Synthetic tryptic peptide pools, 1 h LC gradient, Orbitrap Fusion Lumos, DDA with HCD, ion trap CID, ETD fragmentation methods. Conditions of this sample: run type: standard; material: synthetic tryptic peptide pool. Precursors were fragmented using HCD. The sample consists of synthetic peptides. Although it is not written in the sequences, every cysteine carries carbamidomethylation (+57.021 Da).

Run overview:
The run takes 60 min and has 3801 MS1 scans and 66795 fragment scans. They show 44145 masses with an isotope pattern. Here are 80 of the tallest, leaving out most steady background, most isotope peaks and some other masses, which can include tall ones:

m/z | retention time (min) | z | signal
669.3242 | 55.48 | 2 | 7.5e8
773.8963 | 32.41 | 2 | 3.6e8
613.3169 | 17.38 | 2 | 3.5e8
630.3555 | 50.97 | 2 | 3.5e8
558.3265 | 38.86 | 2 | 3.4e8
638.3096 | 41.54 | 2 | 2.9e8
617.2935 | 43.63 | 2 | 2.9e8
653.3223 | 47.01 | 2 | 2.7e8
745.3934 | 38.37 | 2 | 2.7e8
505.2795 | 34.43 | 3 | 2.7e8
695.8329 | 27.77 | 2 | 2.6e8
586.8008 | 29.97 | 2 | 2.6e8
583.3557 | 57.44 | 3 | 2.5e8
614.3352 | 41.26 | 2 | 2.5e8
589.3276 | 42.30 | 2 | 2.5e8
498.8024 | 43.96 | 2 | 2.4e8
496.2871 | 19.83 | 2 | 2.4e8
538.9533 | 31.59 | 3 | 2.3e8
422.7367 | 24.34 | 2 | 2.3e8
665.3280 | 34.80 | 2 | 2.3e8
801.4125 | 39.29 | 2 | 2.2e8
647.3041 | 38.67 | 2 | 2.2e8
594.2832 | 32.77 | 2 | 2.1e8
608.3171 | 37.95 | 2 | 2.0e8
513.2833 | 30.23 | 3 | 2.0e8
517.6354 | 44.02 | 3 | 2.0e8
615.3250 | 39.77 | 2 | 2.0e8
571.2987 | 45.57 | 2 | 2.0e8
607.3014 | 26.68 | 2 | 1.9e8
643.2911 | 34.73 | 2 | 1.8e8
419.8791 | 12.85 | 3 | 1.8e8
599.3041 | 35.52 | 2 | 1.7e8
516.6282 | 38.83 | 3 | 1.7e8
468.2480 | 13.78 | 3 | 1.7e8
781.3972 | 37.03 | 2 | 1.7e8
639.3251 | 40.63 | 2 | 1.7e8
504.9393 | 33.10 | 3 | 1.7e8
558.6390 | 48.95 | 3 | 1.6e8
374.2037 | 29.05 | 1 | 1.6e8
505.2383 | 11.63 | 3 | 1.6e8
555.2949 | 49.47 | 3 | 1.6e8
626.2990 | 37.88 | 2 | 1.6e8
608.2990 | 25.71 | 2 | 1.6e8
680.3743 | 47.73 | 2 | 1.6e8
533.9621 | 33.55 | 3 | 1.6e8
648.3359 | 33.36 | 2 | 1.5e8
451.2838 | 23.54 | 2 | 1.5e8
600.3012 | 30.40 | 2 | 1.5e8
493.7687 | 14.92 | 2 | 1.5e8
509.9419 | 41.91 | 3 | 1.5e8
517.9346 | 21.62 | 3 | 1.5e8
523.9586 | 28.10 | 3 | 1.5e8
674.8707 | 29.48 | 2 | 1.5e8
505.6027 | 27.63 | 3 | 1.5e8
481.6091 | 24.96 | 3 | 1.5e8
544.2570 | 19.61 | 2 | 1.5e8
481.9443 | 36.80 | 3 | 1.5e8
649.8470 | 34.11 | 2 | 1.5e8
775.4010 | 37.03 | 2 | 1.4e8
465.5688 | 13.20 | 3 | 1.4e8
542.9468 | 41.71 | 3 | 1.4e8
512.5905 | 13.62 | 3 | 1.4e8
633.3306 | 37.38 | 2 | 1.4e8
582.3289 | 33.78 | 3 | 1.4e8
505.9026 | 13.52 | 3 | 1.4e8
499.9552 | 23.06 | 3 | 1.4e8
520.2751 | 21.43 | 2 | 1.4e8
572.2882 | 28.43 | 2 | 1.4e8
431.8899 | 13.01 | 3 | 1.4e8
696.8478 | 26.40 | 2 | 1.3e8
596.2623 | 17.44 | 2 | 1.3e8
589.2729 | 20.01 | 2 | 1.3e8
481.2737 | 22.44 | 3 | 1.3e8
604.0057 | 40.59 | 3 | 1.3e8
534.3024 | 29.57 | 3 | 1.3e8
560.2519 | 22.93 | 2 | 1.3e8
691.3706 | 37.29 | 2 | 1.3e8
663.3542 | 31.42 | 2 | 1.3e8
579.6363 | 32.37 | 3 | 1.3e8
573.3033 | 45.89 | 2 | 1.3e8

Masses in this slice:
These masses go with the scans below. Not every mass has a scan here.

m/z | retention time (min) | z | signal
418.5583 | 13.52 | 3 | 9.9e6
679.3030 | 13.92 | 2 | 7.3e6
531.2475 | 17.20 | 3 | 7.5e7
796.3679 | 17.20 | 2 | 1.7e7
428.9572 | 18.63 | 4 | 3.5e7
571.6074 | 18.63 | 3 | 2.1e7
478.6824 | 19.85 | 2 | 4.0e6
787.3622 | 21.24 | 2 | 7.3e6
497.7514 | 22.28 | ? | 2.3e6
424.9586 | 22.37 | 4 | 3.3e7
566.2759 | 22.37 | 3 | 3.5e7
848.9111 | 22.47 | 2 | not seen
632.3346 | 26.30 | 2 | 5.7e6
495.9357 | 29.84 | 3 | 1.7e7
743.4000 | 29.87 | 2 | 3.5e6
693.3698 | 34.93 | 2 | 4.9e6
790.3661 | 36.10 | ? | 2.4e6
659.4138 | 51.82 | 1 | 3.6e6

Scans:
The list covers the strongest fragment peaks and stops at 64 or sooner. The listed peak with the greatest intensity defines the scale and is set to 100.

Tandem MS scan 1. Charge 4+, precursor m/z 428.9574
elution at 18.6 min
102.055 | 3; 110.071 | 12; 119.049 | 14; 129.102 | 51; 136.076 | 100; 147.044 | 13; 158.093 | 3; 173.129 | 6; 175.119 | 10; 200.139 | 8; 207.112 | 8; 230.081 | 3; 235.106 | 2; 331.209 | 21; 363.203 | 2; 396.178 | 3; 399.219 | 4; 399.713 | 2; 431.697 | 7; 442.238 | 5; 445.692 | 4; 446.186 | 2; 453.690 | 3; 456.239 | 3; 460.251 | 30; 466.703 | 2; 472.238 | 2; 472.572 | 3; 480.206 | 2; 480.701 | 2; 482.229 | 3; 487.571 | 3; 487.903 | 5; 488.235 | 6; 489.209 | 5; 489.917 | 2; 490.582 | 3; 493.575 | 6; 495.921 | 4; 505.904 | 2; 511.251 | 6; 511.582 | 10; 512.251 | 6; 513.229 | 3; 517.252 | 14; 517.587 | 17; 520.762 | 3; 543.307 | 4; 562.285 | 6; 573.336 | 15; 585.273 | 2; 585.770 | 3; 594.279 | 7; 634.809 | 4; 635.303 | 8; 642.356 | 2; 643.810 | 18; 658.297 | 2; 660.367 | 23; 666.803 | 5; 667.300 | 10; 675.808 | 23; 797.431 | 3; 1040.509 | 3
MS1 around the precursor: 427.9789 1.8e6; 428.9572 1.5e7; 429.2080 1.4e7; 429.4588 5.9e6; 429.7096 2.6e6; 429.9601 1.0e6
Interpretation: YAKYM[+15.9949]ENHSIEGVR [0.99]
Interpreted peaks:
| m/z | ion |
|---|---|
| 175.119 | y1 |
| 331.209 | y3 |
| 460.251 | y4 |
| 573.336 | y5 |
| 660.367 | y6 |
| 797.431 | y7 |
| 399.219 | y7²⁺ |
| 456.239 | y8²⁺ |
| 1040.509 | y9 |
| 520.762 | y9²⁺ |
| 594.279 | y10²⁺ |
| 675.808 | y11²⁺ |
| 493.575 | y12³⁺ |
| 517.252 | y13³⁺ |
| 235.106 | b2 |
| 363.203 | b3 |
| 158.093 | y1-NH3 |
| 442.238 | y4-H2O |
| 642.356 | y6-H2O |
| 512.251 | y9-NH3²⁺ |
| 562.285 | y10-CH4SO²⁺ |
| 585.273 | y10-H2O²⁺ |
| 585.770 | y10-NH3²⁺ |
| 643.810 | y11-CH4SO²⁺ |
| 666.803 | y11-H2O²⁺ |
| 667.300 | y11-NH3²⁺ |
| 207.112 | a2 |
| 200.139 | internal-AK |
| 102.055 | E immonium |
| 110.071 | H immonium |
| 136.076 | Y immonium |
| 399.713 | y7²⁺ M+1 |
| 517.587 | y13³⁺ M+1 |

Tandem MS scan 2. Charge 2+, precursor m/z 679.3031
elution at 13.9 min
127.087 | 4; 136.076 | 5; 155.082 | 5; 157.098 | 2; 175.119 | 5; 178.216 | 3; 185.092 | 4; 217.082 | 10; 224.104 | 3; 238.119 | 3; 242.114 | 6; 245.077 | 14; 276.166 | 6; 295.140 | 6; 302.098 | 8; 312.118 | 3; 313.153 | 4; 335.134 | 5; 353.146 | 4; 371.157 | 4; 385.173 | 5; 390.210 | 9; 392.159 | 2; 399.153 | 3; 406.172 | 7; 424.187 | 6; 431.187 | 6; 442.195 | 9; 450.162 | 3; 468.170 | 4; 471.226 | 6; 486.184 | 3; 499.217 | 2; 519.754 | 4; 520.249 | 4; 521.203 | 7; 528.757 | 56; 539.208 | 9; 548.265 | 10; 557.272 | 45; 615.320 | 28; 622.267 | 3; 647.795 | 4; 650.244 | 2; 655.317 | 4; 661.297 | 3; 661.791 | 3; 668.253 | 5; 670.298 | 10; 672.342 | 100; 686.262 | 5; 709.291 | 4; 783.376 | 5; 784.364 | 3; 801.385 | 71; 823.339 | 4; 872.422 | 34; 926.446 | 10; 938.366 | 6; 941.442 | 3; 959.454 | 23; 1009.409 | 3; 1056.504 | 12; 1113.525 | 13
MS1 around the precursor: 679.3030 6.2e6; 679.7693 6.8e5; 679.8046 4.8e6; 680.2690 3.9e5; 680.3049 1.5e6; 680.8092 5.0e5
Interpretation: DEGPSAEGPQRNT [0.99]
Interpreted peaks:
| m/z | ion |
|---|---|
| 390.210 | y3 |
| 615.320 | y5 |
| 672.342 | y6 |
| 801.385 | y7 |
| 872.422 | y8 |
| 959.454 | y9 |
| 1056.504 | y10 |
| 528.757 | y10²⁺ |
| 1113.525 | y11 |
| 557.272 | y11²⁺ |
| 245.077 | b2 |
| 302.098 | b3 |
| 399.153 | b4 |
| 486.184 | b5 |
| 686.262 | b7 |
| 655.317 | y6-NH3 |
| 783.376 | y7-H2O |
| 784.364 | y7-NH3 |
| 941.442 | y9-H2O |
| 471.226 | y9-H2O²⁺ |
| 519.754 | y10-H2O²⁺ |
| 520.249 | y10-NH3²⁺ |
| 548.265 | y11-H2O²⁺ |
| 468.170 | b5-H2O |
| 539.208 | b6-H2O |
| 668.253 | b7-H2O |
| 217.082 | a2 |
| 371.157 | a4 |
| 670.298 | precursor-H2O²⁺ |
| 127.087 | internal-GP-CO |
| 155.082 | internal-GP |
| 157.098 | internal-PS-CO |
| 185.092 | internal-PS |
| 224.104 | internal-GPS-H2O |
| 242.114 | internal-GPS |
| 313.153 | internal-GPSA |
| 385.173 | internal-PSAE |
| 442.195 | internal-PSAEG |

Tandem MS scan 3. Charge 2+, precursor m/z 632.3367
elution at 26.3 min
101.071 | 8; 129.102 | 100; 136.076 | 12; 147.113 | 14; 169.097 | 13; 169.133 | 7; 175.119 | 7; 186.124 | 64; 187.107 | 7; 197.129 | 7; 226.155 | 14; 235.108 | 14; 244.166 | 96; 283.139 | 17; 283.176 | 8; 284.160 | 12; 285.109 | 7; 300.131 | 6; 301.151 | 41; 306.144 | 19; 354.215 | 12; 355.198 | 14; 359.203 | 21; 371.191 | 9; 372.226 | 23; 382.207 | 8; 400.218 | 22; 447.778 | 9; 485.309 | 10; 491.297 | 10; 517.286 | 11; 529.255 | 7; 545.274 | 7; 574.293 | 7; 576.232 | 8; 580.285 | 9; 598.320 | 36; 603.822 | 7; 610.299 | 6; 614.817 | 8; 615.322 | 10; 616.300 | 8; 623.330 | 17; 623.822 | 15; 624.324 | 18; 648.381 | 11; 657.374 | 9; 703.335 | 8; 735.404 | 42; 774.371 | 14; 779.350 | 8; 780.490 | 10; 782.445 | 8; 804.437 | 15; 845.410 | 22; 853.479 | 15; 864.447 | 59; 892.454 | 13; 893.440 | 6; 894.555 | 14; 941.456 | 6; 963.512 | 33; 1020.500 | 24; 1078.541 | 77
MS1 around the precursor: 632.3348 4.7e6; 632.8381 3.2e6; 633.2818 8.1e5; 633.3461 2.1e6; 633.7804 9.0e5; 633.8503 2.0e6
Interpretation: GKDVESYLQPK [0.90]
Interpreted peaks:
| m/z | ion |
|---|---|
| 147.113 | y1 |
| 244.166 | y2 |
| 372.226 | y3 |
| 485.309 | y4 |
| 735.404 | y6 |
| 864.447 | y7 |
| 963.512 | y8 |
| 1078.541 | y9 |
| 603.822 | y10²⁺ |
| 186.124 | b2 |
| 301.151 | b3 |
| 400.218 | b4 |
| 616.300 | b6 |
| 779.350 | b7 |
| 1020.500 | b9 |
| 129.102 | y1-H2O |
| 226.155 | y2-H2O |
| 354.215 | y3-H2O |
| 355.198 | y3-NH3 |
| 359.203 | y6-H2O²⁺ |
| 169.097 | b2-NH3 |
| 283.139 | b3-H2O |
| 382.207 | b4-H2O |
| 623.330 | precursor-H2O²⁺ |
| 623.822 | precursor-NH3²⁺ |
| 101.071 | Q immonium |
| 136.076 | Y immonium |
| 624.324 | precursor-NH3²⁺ M+1 |

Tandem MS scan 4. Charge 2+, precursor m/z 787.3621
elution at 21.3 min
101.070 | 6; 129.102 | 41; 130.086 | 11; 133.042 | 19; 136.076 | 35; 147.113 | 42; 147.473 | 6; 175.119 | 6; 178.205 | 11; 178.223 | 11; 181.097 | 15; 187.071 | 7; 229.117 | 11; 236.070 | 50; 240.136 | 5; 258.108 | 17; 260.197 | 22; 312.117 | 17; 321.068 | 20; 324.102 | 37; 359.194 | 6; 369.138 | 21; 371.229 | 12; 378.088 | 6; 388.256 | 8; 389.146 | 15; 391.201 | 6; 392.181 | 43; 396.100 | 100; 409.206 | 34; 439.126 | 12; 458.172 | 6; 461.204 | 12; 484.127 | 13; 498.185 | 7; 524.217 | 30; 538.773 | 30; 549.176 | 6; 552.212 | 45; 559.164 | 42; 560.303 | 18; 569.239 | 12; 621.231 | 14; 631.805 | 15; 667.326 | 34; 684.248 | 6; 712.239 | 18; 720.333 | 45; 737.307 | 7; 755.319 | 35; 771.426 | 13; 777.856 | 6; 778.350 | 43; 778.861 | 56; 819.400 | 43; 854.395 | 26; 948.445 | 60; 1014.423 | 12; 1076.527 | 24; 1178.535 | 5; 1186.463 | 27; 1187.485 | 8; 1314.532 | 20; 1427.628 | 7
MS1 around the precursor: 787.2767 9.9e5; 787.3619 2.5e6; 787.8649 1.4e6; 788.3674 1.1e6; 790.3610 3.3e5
Interpretation: EE[-18.0106]AGEKEVCGDQIK [0.45]; alternatively E[-18.0106]EAGEKEVCGDQIK [0.45]
The fragments leave the site open.
Interpreted peaks under the best match:
| m/z | ion |
|---|---|
| 147.113 | y1 |
| 260.197 | y2 |
| 388.256 | y3 |
| 560.303 | y5 |
| 720.333 | y6 |
| 819.400 | y7 |
| 948.445 | y8 |
| 1076.527 | y9 |
| 538.773 | y9²⁺ |
| 631.805 | y11²⁺ |
| 667.326 | y12²⁺ |
| 312.117 | b3 |
| 369.138 | b4 |
| 498.185 | b5 |
| 755.319 | b7 |
| 854.395 | b8 |
| 1014.423 | b9 |
| 1186.463 | b11 |
| 1314.532 | b12 |
| 1427.628 | b13 |
| 129.102 | y1-H2O |
| 130.086 | y1-NH3 |
| 371.229 | y3-NH3 |
| 737.307 | b7-H2O |
| 778.350 | precursor-H2O²⁺ |
| 778.861 | precursor-NH3²⁺ |
| 187.071 | internal-GE |
| 229.117 | internal-EV |
| 258.108 | internal-AGE |
| 389.146 | internal-EVC |
| 101.070 | Q immonium |
| 133.042 | C(cam) immonium |
| 1187.485 | b11 M+1 |

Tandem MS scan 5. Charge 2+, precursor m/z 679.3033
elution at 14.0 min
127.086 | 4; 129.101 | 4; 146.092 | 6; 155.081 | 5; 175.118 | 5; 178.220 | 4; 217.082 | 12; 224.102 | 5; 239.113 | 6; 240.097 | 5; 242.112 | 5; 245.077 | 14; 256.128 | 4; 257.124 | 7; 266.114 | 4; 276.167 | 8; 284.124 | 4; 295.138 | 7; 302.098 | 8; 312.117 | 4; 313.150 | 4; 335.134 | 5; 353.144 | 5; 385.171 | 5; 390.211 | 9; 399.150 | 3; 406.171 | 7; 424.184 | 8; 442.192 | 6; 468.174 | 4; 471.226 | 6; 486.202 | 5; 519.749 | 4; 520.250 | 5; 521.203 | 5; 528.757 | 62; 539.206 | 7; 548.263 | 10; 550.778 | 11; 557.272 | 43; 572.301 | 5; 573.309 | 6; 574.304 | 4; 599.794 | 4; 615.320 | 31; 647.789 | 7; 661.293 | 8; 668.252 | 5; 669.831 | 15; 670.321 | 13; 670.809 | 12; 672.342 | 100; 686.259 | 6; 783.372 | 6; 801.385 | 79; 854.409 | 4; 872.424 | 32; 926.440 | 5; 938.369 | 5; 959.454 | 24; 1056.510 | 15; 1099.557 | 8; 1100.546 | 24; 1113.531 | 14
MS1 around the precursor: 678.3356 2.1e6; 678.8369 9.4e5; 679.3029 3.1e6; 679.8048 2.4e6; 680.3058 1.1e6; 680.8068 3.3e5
Same precursor as scan 2 and at about the same time. Shared peaks include that scan's y6, y7, y8, y9, y10, y10²⁺, y11 and y11²⁺.
Interpretation: DEGPSAEGPQRNT [0.99]
Interpreted peaks:
| m/z | ion |
|---|---|
| 390.211 | y3 |
| 615.320 | y5 |
| 672.342 | y6 |
| 801.385 | y7 |
| 872.424 | y8 |
| 959.454 | y9 |
| 1056.510 | y10 |
| 528.757 | y10²⁺ |
| 1113.531 | y11 |
| 557.272 | y11²⁺ |
| 245.077 | b2 |
| 302.098 | b3 |
| 399.150 | b4 |
| 686.259 | b7 |
| 783.372 | y7-H2O |
| 854.409 | y8-H2O |
| 471.226 | y9-H2O²⁺ |
| 519.749 | y10-H2O²⁺ |
| 520.250 | y10-NH3²⁺ |
| 548.263 | y11-H2O²⁺ |
| 468.174 | b5-H2O |
| 539.206 | b6-H2O |
| 668.252 | b7-H2O |
| 217.082 | a2 |
| 127.086 | internal-GP-CO |
| 155.081 | internal-GP |
| 224.102 | internal-GPS-H2O |
| 242.112 | internal-GPS |
| 256.128 | internal-PSA |
| 266.114 | internal-EGP-H2O |
| 284.124 | internal-EGP |
| 313.150 | internal-GPSA |
| 385.171 | internal-PSAE |
| 442.192 | internal-PSAEG |

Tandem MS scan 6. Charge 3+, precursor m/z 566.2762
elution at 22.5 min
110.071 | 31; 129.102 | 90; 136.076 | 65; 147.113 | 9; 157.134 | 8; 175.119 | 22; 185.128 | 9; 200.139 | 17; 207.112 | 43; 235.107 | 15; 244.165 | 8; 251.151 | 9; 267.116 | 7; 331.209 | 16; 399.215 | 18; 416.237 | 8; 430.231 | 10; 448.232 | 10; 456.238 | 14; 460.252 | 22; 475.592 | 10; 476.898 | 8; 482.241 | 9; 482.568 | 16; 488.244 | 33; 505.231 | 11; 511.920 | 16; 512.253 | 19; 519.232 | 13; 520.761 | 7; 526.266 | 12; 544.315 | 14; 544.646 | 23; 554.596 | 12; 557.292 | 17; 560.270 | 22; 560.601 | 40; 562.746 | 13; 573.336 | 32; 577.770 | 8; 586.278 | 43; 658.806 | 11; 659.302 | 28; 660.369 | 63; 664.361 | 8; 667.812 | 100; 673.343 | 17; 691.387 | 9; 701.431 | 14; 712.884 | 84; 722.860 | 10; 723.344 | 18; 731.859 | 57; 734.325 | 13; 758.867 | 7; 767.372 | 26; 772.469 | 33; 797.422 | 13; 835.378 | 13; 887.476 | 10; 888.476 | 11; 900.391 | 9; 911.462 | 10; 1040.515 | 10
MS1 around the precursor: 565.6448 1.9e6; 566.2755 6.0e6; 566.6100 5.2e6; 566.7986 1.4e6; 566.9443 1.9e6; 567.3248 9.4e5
Relative to scan 1, this peptide measures about 15.99 Da lighter. Shared peaks include scan 1's y4, y5, y6, y7, y7²⁺, y8²⁺, y9 and y9²⁺. Moved by the same mass, divided by the ion's charge: that scan's y10²⁺ to 586.278, y11²⁺ to 667.812, y12³⁺ to 488.244, y13³⁺ to 511.920.
Interpretation: YAKYMENHSIEGVR [0.99]
Interpreted peaks:
| m/z | ion |
|---|---|
| 175.119 | y1 |
| 331.209 | y3 |
| 460.252 | y4 |
| 573.336 | y5 |
| 660.369 | y6 |
| 797.422 | y7 |
| 399.215 | y7²⁺ |
| 911.462 | y8 |
| 456.238 | y8²⁺ |
| 1040.515 | y9 |
| 520.761 | y9²⁺ |
| 586.278 | y10²⁺ |
| 667.812 | y11²⁺ |
| 731.859 | y12²⁺ |
| 488.244 | y12³⁺ |
| 767.372 | y13²⁺ |
| 511.920 | y13³⁺ |
| 235.107 | b2 |
| 526.266 | b4 |
| 900.391 | b7 |
| 519.232 | b8²⁺ |
| 562.746 | b9²⁺ |
| 512.253 | y9-NH3²⁺ |
| 577.770 | y10-NH3²⁺ |
| 658.806 | y11-H2O²⁺ |
| 659.302 | y11-NH3²⁺ |
| 722.860 | y12-H2O²⁺ |
| 723.344 | y12-NH3²⁺ |
| 758.867 | y13-NH3²⁺ |
| 207.112 | a2 |
| 560.270 | precursor-H2O³⁺ |
| 560.601 | precursor-NH3³⁺ |
| 200.139 | internal-AK |
| 110.071 | H immonium |
| 136.076 | Y immonium |

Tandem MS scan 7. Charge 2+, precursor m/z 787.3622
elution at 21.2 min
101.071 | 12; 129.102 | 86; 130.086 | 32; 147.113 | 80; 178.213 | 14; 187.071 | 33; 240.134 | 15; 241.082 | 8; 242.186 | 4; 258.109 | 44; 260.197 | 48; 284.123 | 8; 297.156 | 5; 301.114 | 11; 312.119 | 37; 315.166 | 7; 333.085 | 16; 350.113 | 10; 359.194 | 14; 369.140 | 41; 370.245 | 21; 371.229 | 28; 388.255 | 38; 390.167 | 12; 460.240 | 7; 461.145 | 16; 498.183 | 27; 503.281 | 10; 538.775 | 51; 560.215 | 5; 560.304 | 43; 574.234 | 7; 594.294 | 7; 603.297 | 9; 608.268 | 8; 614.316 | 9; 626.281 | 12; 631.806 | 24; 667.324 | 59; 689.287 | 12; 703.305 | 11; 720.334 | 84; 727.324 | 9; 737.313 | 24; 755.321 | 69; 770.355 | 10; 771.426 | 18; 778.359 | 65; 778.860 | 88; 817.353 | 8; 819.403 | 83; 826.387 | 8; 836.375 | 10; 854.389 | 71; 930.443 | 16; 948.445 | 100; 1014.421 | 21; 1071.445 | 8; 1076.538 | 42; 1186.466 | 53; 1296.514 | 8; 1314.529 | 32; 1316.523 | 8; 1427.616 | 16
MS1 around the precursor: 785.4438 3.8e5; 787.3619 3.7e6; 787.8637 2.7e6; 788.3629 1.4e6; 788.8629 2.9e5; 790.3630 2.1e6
Interpretation: EE[-18.0106]AGEKEVCGDQIK [0.45]; alternatively E[-18.0106]EAGEKEVCGDQIK [0.45]
The fragments leave the site open.
Interpreted peaks under the best match:
| m/z | ion |
|---|---|
| 147.113 | y1 |
| 260.197 | y2 |
| 388.255 | y3 |
| 503.281 | y4 |
| 560.304 | y5 |
| 720.334 | y6 |
| 819.403 | y7 |
| 948.445 | y8 |
| 1076.538 | y9 |
| 538.775 | y9²⁺ |
| 603.297 | y10²⁺ |
| 631.806 | y11²⁺ |
| 667.324 | y12²⁺ |
| 241.082 | b2 |
| 312.119 | b3 |
| 369.140 | b4 |
| 498.183 | b5 |
| 626.281 | b6 |
| 755.321 | b7 |
| 854.389 | b8 |
| 1014.421 | b9 |
| 1071.445 | b10 |
| 1186.466 | b11 |
| 1314.529 | b12 |
| 1427.616 | b13 |
| 129.102 | y1-H2O |
| 130.086 | y1-NH3 |
| 242.186 | y2-H2O |
| 370.245 | y3-H2O |
| 371.229 | y3-NH3 |
| 703.305 | y6-NH3 |
| 930.443 | y8-H2O |
| 594.294 | y10-H2O²⁺ |
| 608.268 | b6-H2O |
| 737.313 | b7-H2O |
| 836.375 | b8-H2O |
| 1296.514 | b12-H2O |
| 284.123 | a3 |
| 727.324 | a7 |
| 826.387 | a8 |
| 778.359 | precursor-H2O²⁺ |
| 187.071 | internal-GE |
| 258.109 | internal-AGE |
| 297.156 | internal-GEK-H2O |
| 301.114 | internal-GDQ |
| 315.166 | internal-GEK |
| 333.085 | internal-CGD |
| 461.145 | internal-CGDQ |
| 101.071 | Q immonium |
| 778.860 | precursor-H2O²⁺ M+1 |

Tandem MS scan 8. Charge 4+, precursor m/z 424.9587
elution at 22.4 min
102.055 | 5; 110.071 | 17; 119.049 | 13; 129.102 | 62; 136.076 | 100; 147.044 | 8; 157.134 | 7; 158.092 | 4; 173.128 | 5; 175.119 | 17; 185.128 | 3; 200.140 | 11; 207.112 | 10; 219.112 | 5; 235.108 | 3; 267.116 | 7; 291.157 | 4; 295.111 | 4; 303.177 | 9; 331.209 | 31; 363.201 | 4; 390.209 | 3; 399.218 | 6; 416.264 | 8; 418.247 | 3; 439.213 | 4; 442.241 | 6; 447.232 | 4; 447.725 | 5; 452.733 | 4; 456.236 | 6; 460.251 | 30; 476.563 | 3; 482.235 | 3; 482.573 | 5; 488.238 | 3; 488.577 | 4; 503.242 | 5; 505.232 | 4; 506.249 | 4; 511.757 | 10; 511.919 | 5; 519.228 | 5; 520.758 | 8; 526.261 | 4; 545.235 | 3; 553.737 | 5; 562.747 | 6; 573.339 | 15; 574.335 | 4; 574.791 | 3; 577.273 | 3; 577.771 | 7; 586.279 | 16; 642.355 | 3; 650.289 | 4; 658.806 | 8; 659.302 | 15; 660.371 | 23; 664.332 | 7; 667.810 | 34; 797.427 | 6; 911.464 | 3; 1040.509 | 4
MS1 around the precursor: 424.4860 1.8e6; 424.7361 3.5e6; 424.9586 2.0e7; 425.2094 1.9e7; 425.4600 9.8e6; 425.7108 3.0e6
Same neutral mass as scan 6, in a different charge state and at about the same time. Shared peaks include scan 6's y8, y8²⁺, y9, y9²⁺, y10²⁺, y11²⁺, y12³⁺ and y13³⁺.
Interpretation: YAKYMENHSIEGVR [0.99]
Interpreted peaks:
| m/z | ion |
|---|---|
| 175.119 | y1 |
| 331.209 | y3 |
| 460.251 | y4 |
| 573.339 | y5 |
| 660.371 | y6 |
| 797.427 | y7 |
| 399.218 | y7²⁺ |
| 911.464 | y8 |
| 456.236 | y8²⁺ |
| 1040.509 | y9 |
| 520.758 | y9²⁺ |
| 586.279 | y10²⁺ |
| 667.810 | y11²⁺ |
| 488.238 | y12³⁺ |
| 511.919 | y13³⁺ |
| 235.108 | b2 |
| 363.201 | b3 |
| 526.261 | b4 |
| 519.228 | b8²⁺ |
| 562.747 | b9²⁺ |
| 158.092 | y1-NH3 |
| 442.241 | y4-H2O |
| 642.355 | y6-H2O |
| 390.209 | y7-H2O²⁺ |
| 447.232 | y8-H2O²⁺ |
| 447.725 | y8-NH3²⁺ |
| 511.757 | y9-H2O²⁺ |
| 577.273 | y10-H2O²⁺ |
| 577.771 | y10-NH3²⁺ |
| 658.806 | y11-H2O²⁺ |
| 659.302 | y11-NH3²⁺ |
| 553.737 | b9-H2O²⁺ |
| 207.112 | a2 |
| 200.140 | internal-AK |
| 267.116 | internal-YM-CO |
| 295.111 | internal-YM |
| 102.055 | E immonium |
| 110.071 | H immonium |
| 136.076 | Y immonium |
| 488.577 | y12³⁺ M+1 |
| 574.335 | y5 M+1 |

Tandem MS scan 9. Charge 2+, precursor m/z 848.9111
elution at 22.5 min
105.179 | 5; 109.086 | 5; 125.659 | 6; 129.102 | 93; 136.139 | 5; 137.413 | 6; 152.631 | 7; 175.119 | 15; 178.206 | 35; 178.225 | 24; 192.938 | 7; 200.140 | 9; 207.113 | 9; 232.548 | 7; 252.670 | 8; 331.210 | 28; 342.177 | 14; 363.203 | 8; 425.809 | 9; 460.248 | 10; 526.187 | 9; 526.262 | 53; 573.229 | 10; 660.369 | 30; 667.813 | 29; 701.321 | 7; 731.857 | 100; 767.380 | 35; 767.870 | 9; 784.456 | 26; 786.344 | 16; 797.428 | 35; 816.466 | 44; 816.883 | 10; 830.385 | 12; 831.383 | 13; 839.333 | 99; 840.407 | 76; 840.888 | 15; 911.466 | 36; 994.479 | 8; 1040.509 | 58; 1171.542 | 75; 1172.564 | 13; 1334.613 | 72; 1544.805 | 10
Same neutral mass as scan 6, in a different charge state and at about the same time. Recurring here: that scan's y4, y6, y7, y8, y9, y11²⁺, y12²⁺ and y13²⁺.
Interpretation: YAKYMENHSIEGVR [0.99]
Interpreted peaks:
| m/z | ion |
|---|---|
| 175.119 | y1 |
| 331.210 | y3 |
| 460.248 | y4 |
| 660.369 | y6 |
| 797.428 | y7 |
| 911.466 | y8 |
| 1040.509 | y9 |
| 1171.542 | y10 |
| 1334.613 | y11 |
| 667.813 | y11²⁺ |
| 731.857 | y12²⁺ |
| 767.380 | y13²⁺ |
| 363.203 | b3 |
| 526.262 | b4 |
| 786.344 | b6 |
| 207.113 | a2 |
| 840.407 | precursor-NH3²⁺ |
| 200.140 | internal-AK |
| 767.870 | y13²⁺ M+1 |
| 1172.564 | y10 M+1 |

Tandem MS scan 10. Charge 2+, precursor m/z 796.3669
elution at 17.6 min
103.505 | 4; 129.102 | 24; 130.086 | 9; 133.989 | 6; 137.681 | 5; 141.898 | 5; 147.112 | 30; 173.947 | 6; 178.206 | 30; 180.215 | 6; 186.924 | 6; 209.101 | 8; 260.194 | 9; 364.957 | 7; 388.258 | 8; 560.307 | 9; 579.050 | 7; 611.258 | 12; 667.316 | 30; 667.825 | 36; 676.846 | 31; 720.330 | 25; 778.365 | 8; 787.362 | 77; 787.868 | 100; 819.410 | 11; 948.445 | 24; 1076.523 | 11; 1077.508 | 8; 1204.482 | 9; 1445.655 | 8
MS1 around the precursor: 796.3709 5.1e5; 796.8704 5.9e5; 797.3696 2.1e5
Interpretation: EEAGEKEVCGDQIK [0.99]
Interpreted peaks:
| m/z | ion |
|---|---|
| 147.112 | y1 |
| 260.194 | y2 |
| 388.258 | y3 |
| 560.307 | y5 |
| 720.330 | y6 |
| 819.410 | y7 |
| 948.445 | y8 |
| 1076.523 | y9 |
| 667.316 | y12²⁺ |
| 1204.482 | b11 |
| 1445.655 | b13 |
| 129.102 | y1-H2O |
| 130.086 | y1-NH3 |
| 787.362 | precursor-H2O²⁺ |
| 787.868 | precursor-NH3²⁺ |
| 667.825 | y12²⁺ M+1 |

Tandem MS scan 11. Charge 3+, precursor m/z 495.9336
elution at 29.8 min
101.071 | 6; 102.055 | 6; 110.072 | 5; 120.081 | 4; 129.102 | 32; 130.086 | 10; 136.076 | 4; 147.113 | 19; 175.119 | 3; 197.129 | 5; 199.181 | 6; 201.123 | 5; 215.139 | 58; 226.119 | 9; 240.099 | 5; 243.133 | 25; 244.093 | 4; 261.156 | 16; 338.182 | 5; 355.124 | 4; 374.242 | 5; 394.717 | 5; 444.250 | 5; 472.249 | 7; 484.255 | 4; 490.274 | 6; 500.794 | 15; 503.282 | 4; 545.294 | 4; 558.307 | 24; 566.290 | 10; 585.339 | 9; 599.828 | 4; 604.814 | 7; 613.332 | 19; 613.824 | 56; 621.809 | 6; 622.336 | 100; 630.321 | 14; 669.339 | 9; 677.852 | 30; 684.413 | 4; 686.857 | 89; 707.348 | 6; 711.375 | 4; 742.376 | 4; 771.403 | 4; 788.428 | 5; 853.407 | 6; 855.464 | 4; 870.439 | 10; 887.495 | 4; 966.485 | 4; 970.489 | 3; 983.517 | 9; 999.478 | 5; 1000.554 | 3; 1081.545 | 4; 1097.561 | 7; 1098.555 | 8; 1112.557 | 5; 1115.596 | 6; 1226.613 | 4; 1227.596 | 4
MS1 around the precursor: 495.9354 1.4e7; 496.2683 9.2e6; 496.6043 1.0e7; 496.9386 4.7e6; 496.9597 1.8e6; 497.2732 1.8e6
Interpretation: LEQDLVREELNK [0.99]
Interpreted peaks:
| m/z | ion |
|---|---|
| 147.113 | y1 |
| 261.156 | y2 |
| 374.242 | y3 |
| 503.282 | y4 |
| 788.428 | y6 |
| 394.717 | y6²⁺ |
| 887.495 | y7 |
| 444.250 | y7²⁺ |
| 500.794 | y8²⁺ |
| 1115.596 | y9 |
| 558.307 | y9²⁺ |
| 622.336 | y10²⁺ |
| 686.857 | y11²⁺ |
| 243.133 | b2 |
| 983.517 | b8 |
| 1112.557 | b9 |
| 129.102 | y1-H2O |
| 130.086 | y1-NH3 |
| 771.403 | y6-NH3 |
| 613.824 | y10-NH3²⁺ |
| 677.852 | y11-H2O²⁺ |
| 966.485 | b8-NH3 |
| 604.814 | b10-NH3²⁺ |
| 215.139 | a2 |
| 244.093 | internal-QD |
| 101.071 | Q immonium |
| 102.055 | E immonium |

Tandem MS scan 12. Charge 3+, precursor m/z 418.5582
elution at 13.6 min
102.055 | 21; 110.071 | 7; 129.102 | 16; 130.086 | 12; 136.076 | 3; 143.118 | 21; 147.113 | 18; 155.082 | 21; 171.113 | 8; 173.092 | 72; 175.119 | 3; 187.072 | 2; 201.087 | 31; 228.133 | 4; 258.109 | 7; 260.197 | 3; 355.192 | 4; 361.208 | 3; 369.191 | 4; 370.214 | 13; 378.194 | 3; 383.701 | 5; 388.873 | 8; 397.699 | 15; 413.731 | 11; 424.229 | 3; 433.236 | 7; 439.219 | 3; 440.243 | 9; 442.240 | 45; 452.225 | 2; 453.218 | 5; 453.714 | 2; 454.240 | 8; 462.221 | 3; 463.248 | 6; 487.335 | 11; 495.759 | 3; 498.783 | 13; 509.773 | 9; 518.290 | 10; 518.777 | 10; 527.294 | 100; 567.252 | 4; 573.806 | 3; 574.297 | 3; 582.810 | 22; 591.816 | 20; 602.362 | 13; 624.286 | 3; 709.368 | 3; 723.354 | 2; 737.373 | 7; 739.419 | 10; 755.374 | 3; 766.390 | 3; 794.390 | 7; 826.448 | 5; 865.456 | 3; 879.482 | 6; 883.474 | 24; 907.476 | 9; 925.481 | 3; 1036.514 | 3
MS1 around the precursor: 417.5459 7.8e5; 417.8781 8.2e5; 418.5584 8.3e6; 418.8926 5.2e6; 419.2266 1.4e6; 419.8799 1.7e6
Interpretation: AEGLGSHDRAIK [0.99]
Interpreted peaks:
| m/z | ion |
|---|---|
| 147.113 | y1 |
| 260.197 | y2 |
| 487.335 | y4 |
| 602.362 | y5 |
| 739.419 | y6 |
| 370.214 | y6²⁺ |
| 826.448 | y7 |
| 413.731 | y7²⁺ |
| 883.474 | y8 |
| 442.240 | y8²⁺ |
| 498.783 | y9²⁺ |
| 527.294 | y10²⁺ |
| 591.816 | y11²⁺ |
| 201.087 | b2 |
| 258.109 | b3 |
| 462.221 | b9²⁺ |
| 129.102 | y1-H2O |
| 130.086 | y1-NH3 |
| 361.208 | y6-H2O²⁺ |
| 865.456 | y8-H2O |
| 433.236 | y8-H2O²⁺ |
| 518.290 | y10-H2O²⁺ |
| 518.777 | y10-NH3²⁺ |
| 582.810 | y11-H2O²⁺ |
| 453.218 | b9-H2O²⁺ |
| 173.092 | a2 |
| 143.118 | internal-GL-CO |
| 171.113 | internal-GL |
| 187.072 | internal-EG |
| 228.133 | internal-GLG |
| 102.055 | E immonium |
| 110.071 | H immonium |
| 453.714 | b9-H2O²⁺ M+1 |

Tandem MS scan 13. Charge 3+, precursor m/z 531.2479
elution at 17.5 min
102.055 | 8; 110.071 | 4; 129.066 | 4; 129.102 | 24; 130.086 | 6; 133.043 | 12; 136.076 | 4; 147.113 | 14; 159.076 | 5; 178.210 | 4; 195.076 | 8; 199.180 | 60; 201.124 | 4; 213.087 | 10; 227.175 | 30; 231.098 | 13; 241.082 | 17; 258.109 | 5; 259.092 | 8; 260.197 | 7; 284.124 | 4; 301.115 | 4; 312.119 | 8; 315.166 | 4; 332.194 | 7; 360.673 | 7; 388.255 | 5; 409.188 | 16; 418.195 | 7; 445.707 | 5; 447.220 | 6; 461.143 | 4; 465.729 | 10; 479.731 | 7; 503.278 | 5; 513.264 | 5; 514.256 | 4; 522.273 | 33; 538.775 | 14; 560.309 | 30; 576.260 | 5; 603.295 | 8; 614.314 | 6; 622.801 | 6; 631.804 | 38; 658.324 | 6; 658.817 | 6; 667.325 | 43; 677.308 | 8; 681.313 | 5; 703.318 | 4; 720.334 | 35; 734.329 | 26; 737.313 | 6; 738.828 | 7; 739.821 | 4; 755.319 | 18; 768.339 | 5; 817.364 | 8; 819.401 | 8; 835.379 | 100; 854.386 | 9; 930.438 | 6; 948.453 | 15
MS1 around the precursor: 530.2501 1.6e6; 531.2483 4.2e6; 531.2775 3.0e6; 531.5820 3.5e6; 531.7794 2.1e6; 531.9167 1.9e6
The same neutral mass as scan 10, in a different charge state and at about the same time. Shared peaks include that scan's y1, y2, y3, y5, y6, y7, y8 and y12²⁺.
Interpretation: EEAGEKEVCGDQIK [0.99]
Interpreted peaks:
| m/z | ion |
|---|---|
| 147.113 | y1 |
| 260.197 | y2 |
| 388.255 | y3 |
| 503.278 | y4 |
| 560.309 | y5 |
| 720.334 | y6 |
| 360.673 | y6²⁺ |
| 819.401 | y7 |
| 948.453 | y8 |
| 538.775 | y9²⁺ |
| 603.295 | y10²⁺ |
| 631.804 | y11²⁺ |
| 667.325 | y12²⁺ |
| 259.092 | b2 |
| 129.102 | y1-H2O |
| 130.086 | y1-NH3 |
| 930.438 | y8-H2O |
| 622.801 | y11-H2O²⁺ |
| 658.324 | y12-H2O²⁺ |
| 658.817 | y12-NH3²⁺ |
| 241.082 | b2-H2O |
| 312.119 | b3-H2O |
| 755.319 | b7-H2O |
| 854.386 | b8-H2O |
| 102.055 | a1 |
| 231.098 | a2 |
| 129.066 | internal-AG |
| 258.109 | internal-EAG |
| 301.115 | internal-GDQ |
| 315.166 | internal-GEK |
| 461.143 | internal-CGDQ |
| 133.043 | C(cam) immonium |

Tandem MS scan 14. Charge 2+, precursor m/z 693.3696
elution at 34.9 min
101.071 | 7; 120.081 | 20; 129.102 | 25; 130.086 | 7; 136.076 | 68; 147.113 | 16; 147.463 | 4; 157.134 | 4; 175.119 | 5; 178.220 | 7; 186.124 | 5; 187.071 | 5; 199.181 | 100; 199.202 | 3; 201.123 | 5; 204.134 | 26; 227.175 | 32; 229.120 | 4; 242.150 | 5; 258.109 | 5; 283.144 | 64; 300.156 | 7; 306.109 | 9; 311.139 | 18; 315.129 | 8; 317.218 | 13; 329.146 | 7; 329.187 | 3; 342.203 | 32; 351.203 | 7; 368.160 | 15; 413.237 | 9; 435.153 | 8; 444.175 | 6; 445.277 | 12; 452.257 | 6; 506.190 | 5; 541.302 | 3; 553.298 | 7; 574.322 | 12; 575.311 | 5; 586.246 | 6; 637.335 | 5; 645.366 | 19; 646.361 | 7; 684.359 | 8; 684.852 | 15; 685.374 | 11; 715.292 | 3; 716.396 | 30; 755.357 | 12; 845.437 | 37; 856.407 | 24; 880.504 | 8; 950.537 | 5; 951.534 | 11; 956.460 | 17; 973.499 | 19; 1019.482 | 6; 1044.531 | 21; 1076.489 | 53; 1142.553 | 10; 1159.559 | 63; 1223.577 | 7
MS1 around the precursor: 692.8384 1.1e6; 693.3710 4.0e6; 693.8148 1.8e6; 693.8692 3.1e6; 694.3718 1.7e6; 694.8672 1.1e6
Interpretation: LIDAQEAAEQLGK [0.99]
Interpreted peaks:
| m/z | ion |
|---|---|
| 147.113 | y1 |
| 204.134 | y2 |
| 317.218 | y3 |
| 445.277 | y4 |
| 574.322 | y5 |
| 716.396 | y7 |
| 845.437 | y8 |
| 973.499 | y9 |
| 1044.531 | y10 |
| 1159.559 | y11 |
| 227.175 | b2 |
| 342.203 | b3 |
| 413.237 | b4 |
| 541.302 | b5 |
| 129.102 | y1-H2O |
| 130.086 | y1-NH3 |
| 186.124 | y2-H2O |
| 956.460 | y9-NH3 |
| 199.181 | a2 |
| 684.359 | precursor-H2O²⁺ |
| 684.852 | precursor-NH3²⁺ |
| 187.071 | internal-DA |
| 201.123 | internal-ID-CO |
| 229.120 | internal-ID |
| 242.150 | internal-QL |
| 258.109 | internal-QE |
| 300.156 | internal-IDA |
| 311.139 | internal-AQE-H2O |
| 315.129 | internal-DAQ |
| 329.146 | internal-AQE |
| 444.175 | internal-DAQE |
| 101.071 | Q immonium |

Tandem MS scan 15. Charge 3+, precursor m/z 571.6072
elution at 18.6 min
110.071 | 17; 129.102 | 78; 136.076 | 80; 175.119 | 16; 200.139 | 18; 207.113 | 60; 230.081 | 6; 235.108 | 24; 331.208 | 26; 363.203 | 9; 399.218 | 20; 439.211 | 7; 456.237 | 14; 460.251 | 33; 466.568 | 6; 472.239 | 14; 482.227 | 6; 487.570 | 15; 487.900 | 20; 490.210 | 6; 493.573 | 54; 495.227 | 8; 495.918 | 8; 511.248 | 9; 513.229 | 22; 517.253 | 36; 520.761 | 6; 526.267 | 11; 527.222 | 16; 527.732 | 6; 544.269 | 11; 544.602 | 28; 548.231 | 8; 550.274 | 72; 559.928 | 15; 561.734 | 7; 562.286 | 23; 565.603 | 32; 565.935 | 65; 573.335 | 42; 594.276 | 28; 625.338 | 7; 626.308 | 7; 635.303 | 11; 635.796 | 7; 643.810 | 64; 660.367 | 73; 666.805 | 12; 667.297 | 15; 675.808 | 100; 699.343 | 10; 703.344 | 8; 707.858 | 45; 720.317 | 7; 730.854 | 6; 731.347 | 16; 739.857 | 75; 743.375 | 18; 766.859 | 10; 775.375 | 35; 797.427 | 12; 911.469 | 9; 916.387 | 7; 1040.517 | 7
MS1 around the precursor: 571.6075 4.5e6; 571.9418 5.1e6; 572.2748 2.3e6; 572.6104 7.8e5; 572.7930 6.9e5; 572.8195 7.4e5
Same neutral mass as scan 1, at another charge and at about the same time. Shared peaks include scan 1's y7²⁺, y8²⁺, y9, y9²⁺, y10²⁺, y11²⁺, y12³⁺ and y13³⁺.
Interpretation: YAKYM[+15.9949]ENHSIEGVR [0.99]
Interpreted peaks:
| m/z | ion |
|---|---|
| 175.119 | y1 |
| 331.208 | y3 |
| 460.251 | y4 |
| 573.335 | y5 |
| 660.367 | y6 |
| 797.427 | y7 |
| 399.218 | y7²⁺ |
| 911.469 | y8 |
| 456.237 | y8²⁺ |
| 1040.517 | y9 |
| 520.761 | y9²⁺ |
| 594.276 | y10²⁺ |
| 675.808 | y11²⁺ |
| 739.857 | y12²⁺ |
| 493.573 | y12³⁺ |
| 775.375 | y13²⁺ |
| 517.253 | y13³⁺ |
| 235.108 | b2 |
| 363.203 | b3 |
| 526.267 | b4 |
| 916.387 | b7 |
| 527.222 | b8²⁺ |
| 720.317 | b12²⁺ |
| 562.286 | y10-CH4SO²⁺ |
| 643.810 | y11-CH4SO²⁺ |
| 666.805 | y11-H2O²⁺ |
| 667.297 | y11-NH3²⁺ |
| 707.858 | y12-CH4SO²⁺ |
| 730.854 | y12-H2O²⁺ |
| 731.347 | y12-NH3²⁺ |
| 743.375 | y13-CH4SO²⁺ |
| 766.859 | y13-NH3²⁺ |
| 561.734 | b9-H2O²⁺ |
| 207.113 | a2 |
| 550.274 | precursor-CH4SO³⁺ |
| 565.603 | precursor-H2O³⁺ |
| 565.935 | precursor-NH3³⁺ |
| 200.139 | internal-AK |
| 110.071 | H immonium |
| 136.076 | Y immonium |
| 527.732 | b8²⁺ M+1 |

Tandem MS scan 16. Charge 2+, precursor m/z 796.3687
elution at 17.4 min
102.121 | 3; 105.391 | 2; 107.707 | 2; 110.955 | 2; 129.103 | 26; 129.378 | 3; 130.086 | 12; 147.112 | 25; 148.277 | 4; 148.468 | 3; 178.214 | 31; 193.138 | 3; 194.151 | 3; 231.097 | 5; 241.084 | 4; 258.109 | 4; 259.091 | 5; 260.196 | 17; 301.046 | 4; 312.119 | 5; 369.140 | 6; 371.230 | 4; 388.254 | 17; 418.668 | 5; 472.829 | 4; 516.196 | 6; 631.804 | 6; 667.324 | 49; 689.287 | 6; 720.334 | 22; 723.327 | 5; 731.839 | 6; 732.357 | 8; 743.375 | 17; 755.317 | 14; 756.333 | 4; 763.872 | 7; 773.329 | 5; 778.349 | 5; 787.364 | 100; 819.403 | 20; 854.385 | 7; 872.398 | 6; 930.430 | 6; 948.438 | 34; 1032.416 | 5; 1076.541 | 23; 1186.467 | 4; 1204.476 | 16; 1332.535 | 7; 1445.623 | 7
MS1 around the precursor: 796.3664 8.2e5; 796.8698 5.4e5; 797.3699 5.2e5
Same neutral mass as scan 13, at another charge and at about the same time. Shared peaks include that scan's y1, y2, y3, y6, y7, y8, y11²⁺ and y12²⁺.
Interpretation: EEAGEKEVCGDQIK [0.99]
Interpreted peaks:
| m/z | ion |
|---|---|
| 147.112 | y1 |
| 260.196 | y2 |
| 388.254 | y3 |
| 720.334 | y6 |
| 819.403 | y7 |
| 948.438 | y8 |
| 1076.541 | y9 |
| 631.804 | y11²⁺ |
| 667.324 | y12²⁺ |
| 731.839 | y13²⁺ |
| 259.091 | b2 |
| 516.196 | b5 |
| 773.329 | b7 |
| 872.398 | b8 |
| 1032.416 | b9 |
| 1204.476 | b11 |
| 1332.535 | b12 |
| 1445.623 | b13 |
| 129.103 | y1-H2O |
| 130.086 | y1-NH3 |
| 371.230 | y3-NH3 |
| 930.430 | y8-H2O |
| 241.084 | b2-H2O |
| 312.119 | b3-H2O |
| 369.140 | b4-H2O |
| 755.317 | b7-H2O |
| 854.385 | b8-H2O |
| 1186.467 | b11-H2O |
| 231.097 | a2 |
| 787.364 | precursor-H2O²⁺ |
| 258.109 | internal-EAG |
| 756.333 | b7-H2O M+1 |

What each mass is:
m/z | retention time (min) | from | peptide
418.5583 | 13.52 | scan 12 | AEGLGSHDRAIK
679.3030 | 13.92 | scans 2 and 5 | DEGPSAEGPQRNT
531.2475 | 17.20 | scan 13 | EEAGEKEVCGDQIK
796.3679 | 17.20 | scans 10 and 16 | EEAGEKEVCGDQIK
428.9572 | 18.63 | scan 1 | YAKYM[+15.9949]ENHSIEGVR
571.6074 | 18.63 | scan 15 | YAKYM[+15.9949]ENHSIEGVR
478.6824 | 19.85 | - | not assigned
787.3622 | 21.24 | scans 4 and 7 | EE[-18.0106]AGEKEVCGDQIK (site uncertain)
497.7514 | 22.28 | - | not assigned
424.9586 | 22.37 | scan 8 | YAKYMENHSIEGVR
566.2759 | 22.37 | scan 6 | YAKYMENHSIEGVR
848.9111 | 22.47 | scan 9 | YAKYMENHSIEGVR
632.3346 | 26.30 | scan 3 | GKDVESYLQPK
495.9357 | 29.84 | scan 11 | LEQDLVREELNK
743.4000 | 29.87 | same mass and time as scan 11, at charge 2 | LEQDLVREELNK
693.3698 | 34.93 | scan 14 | LIDAQEAAEQLGK
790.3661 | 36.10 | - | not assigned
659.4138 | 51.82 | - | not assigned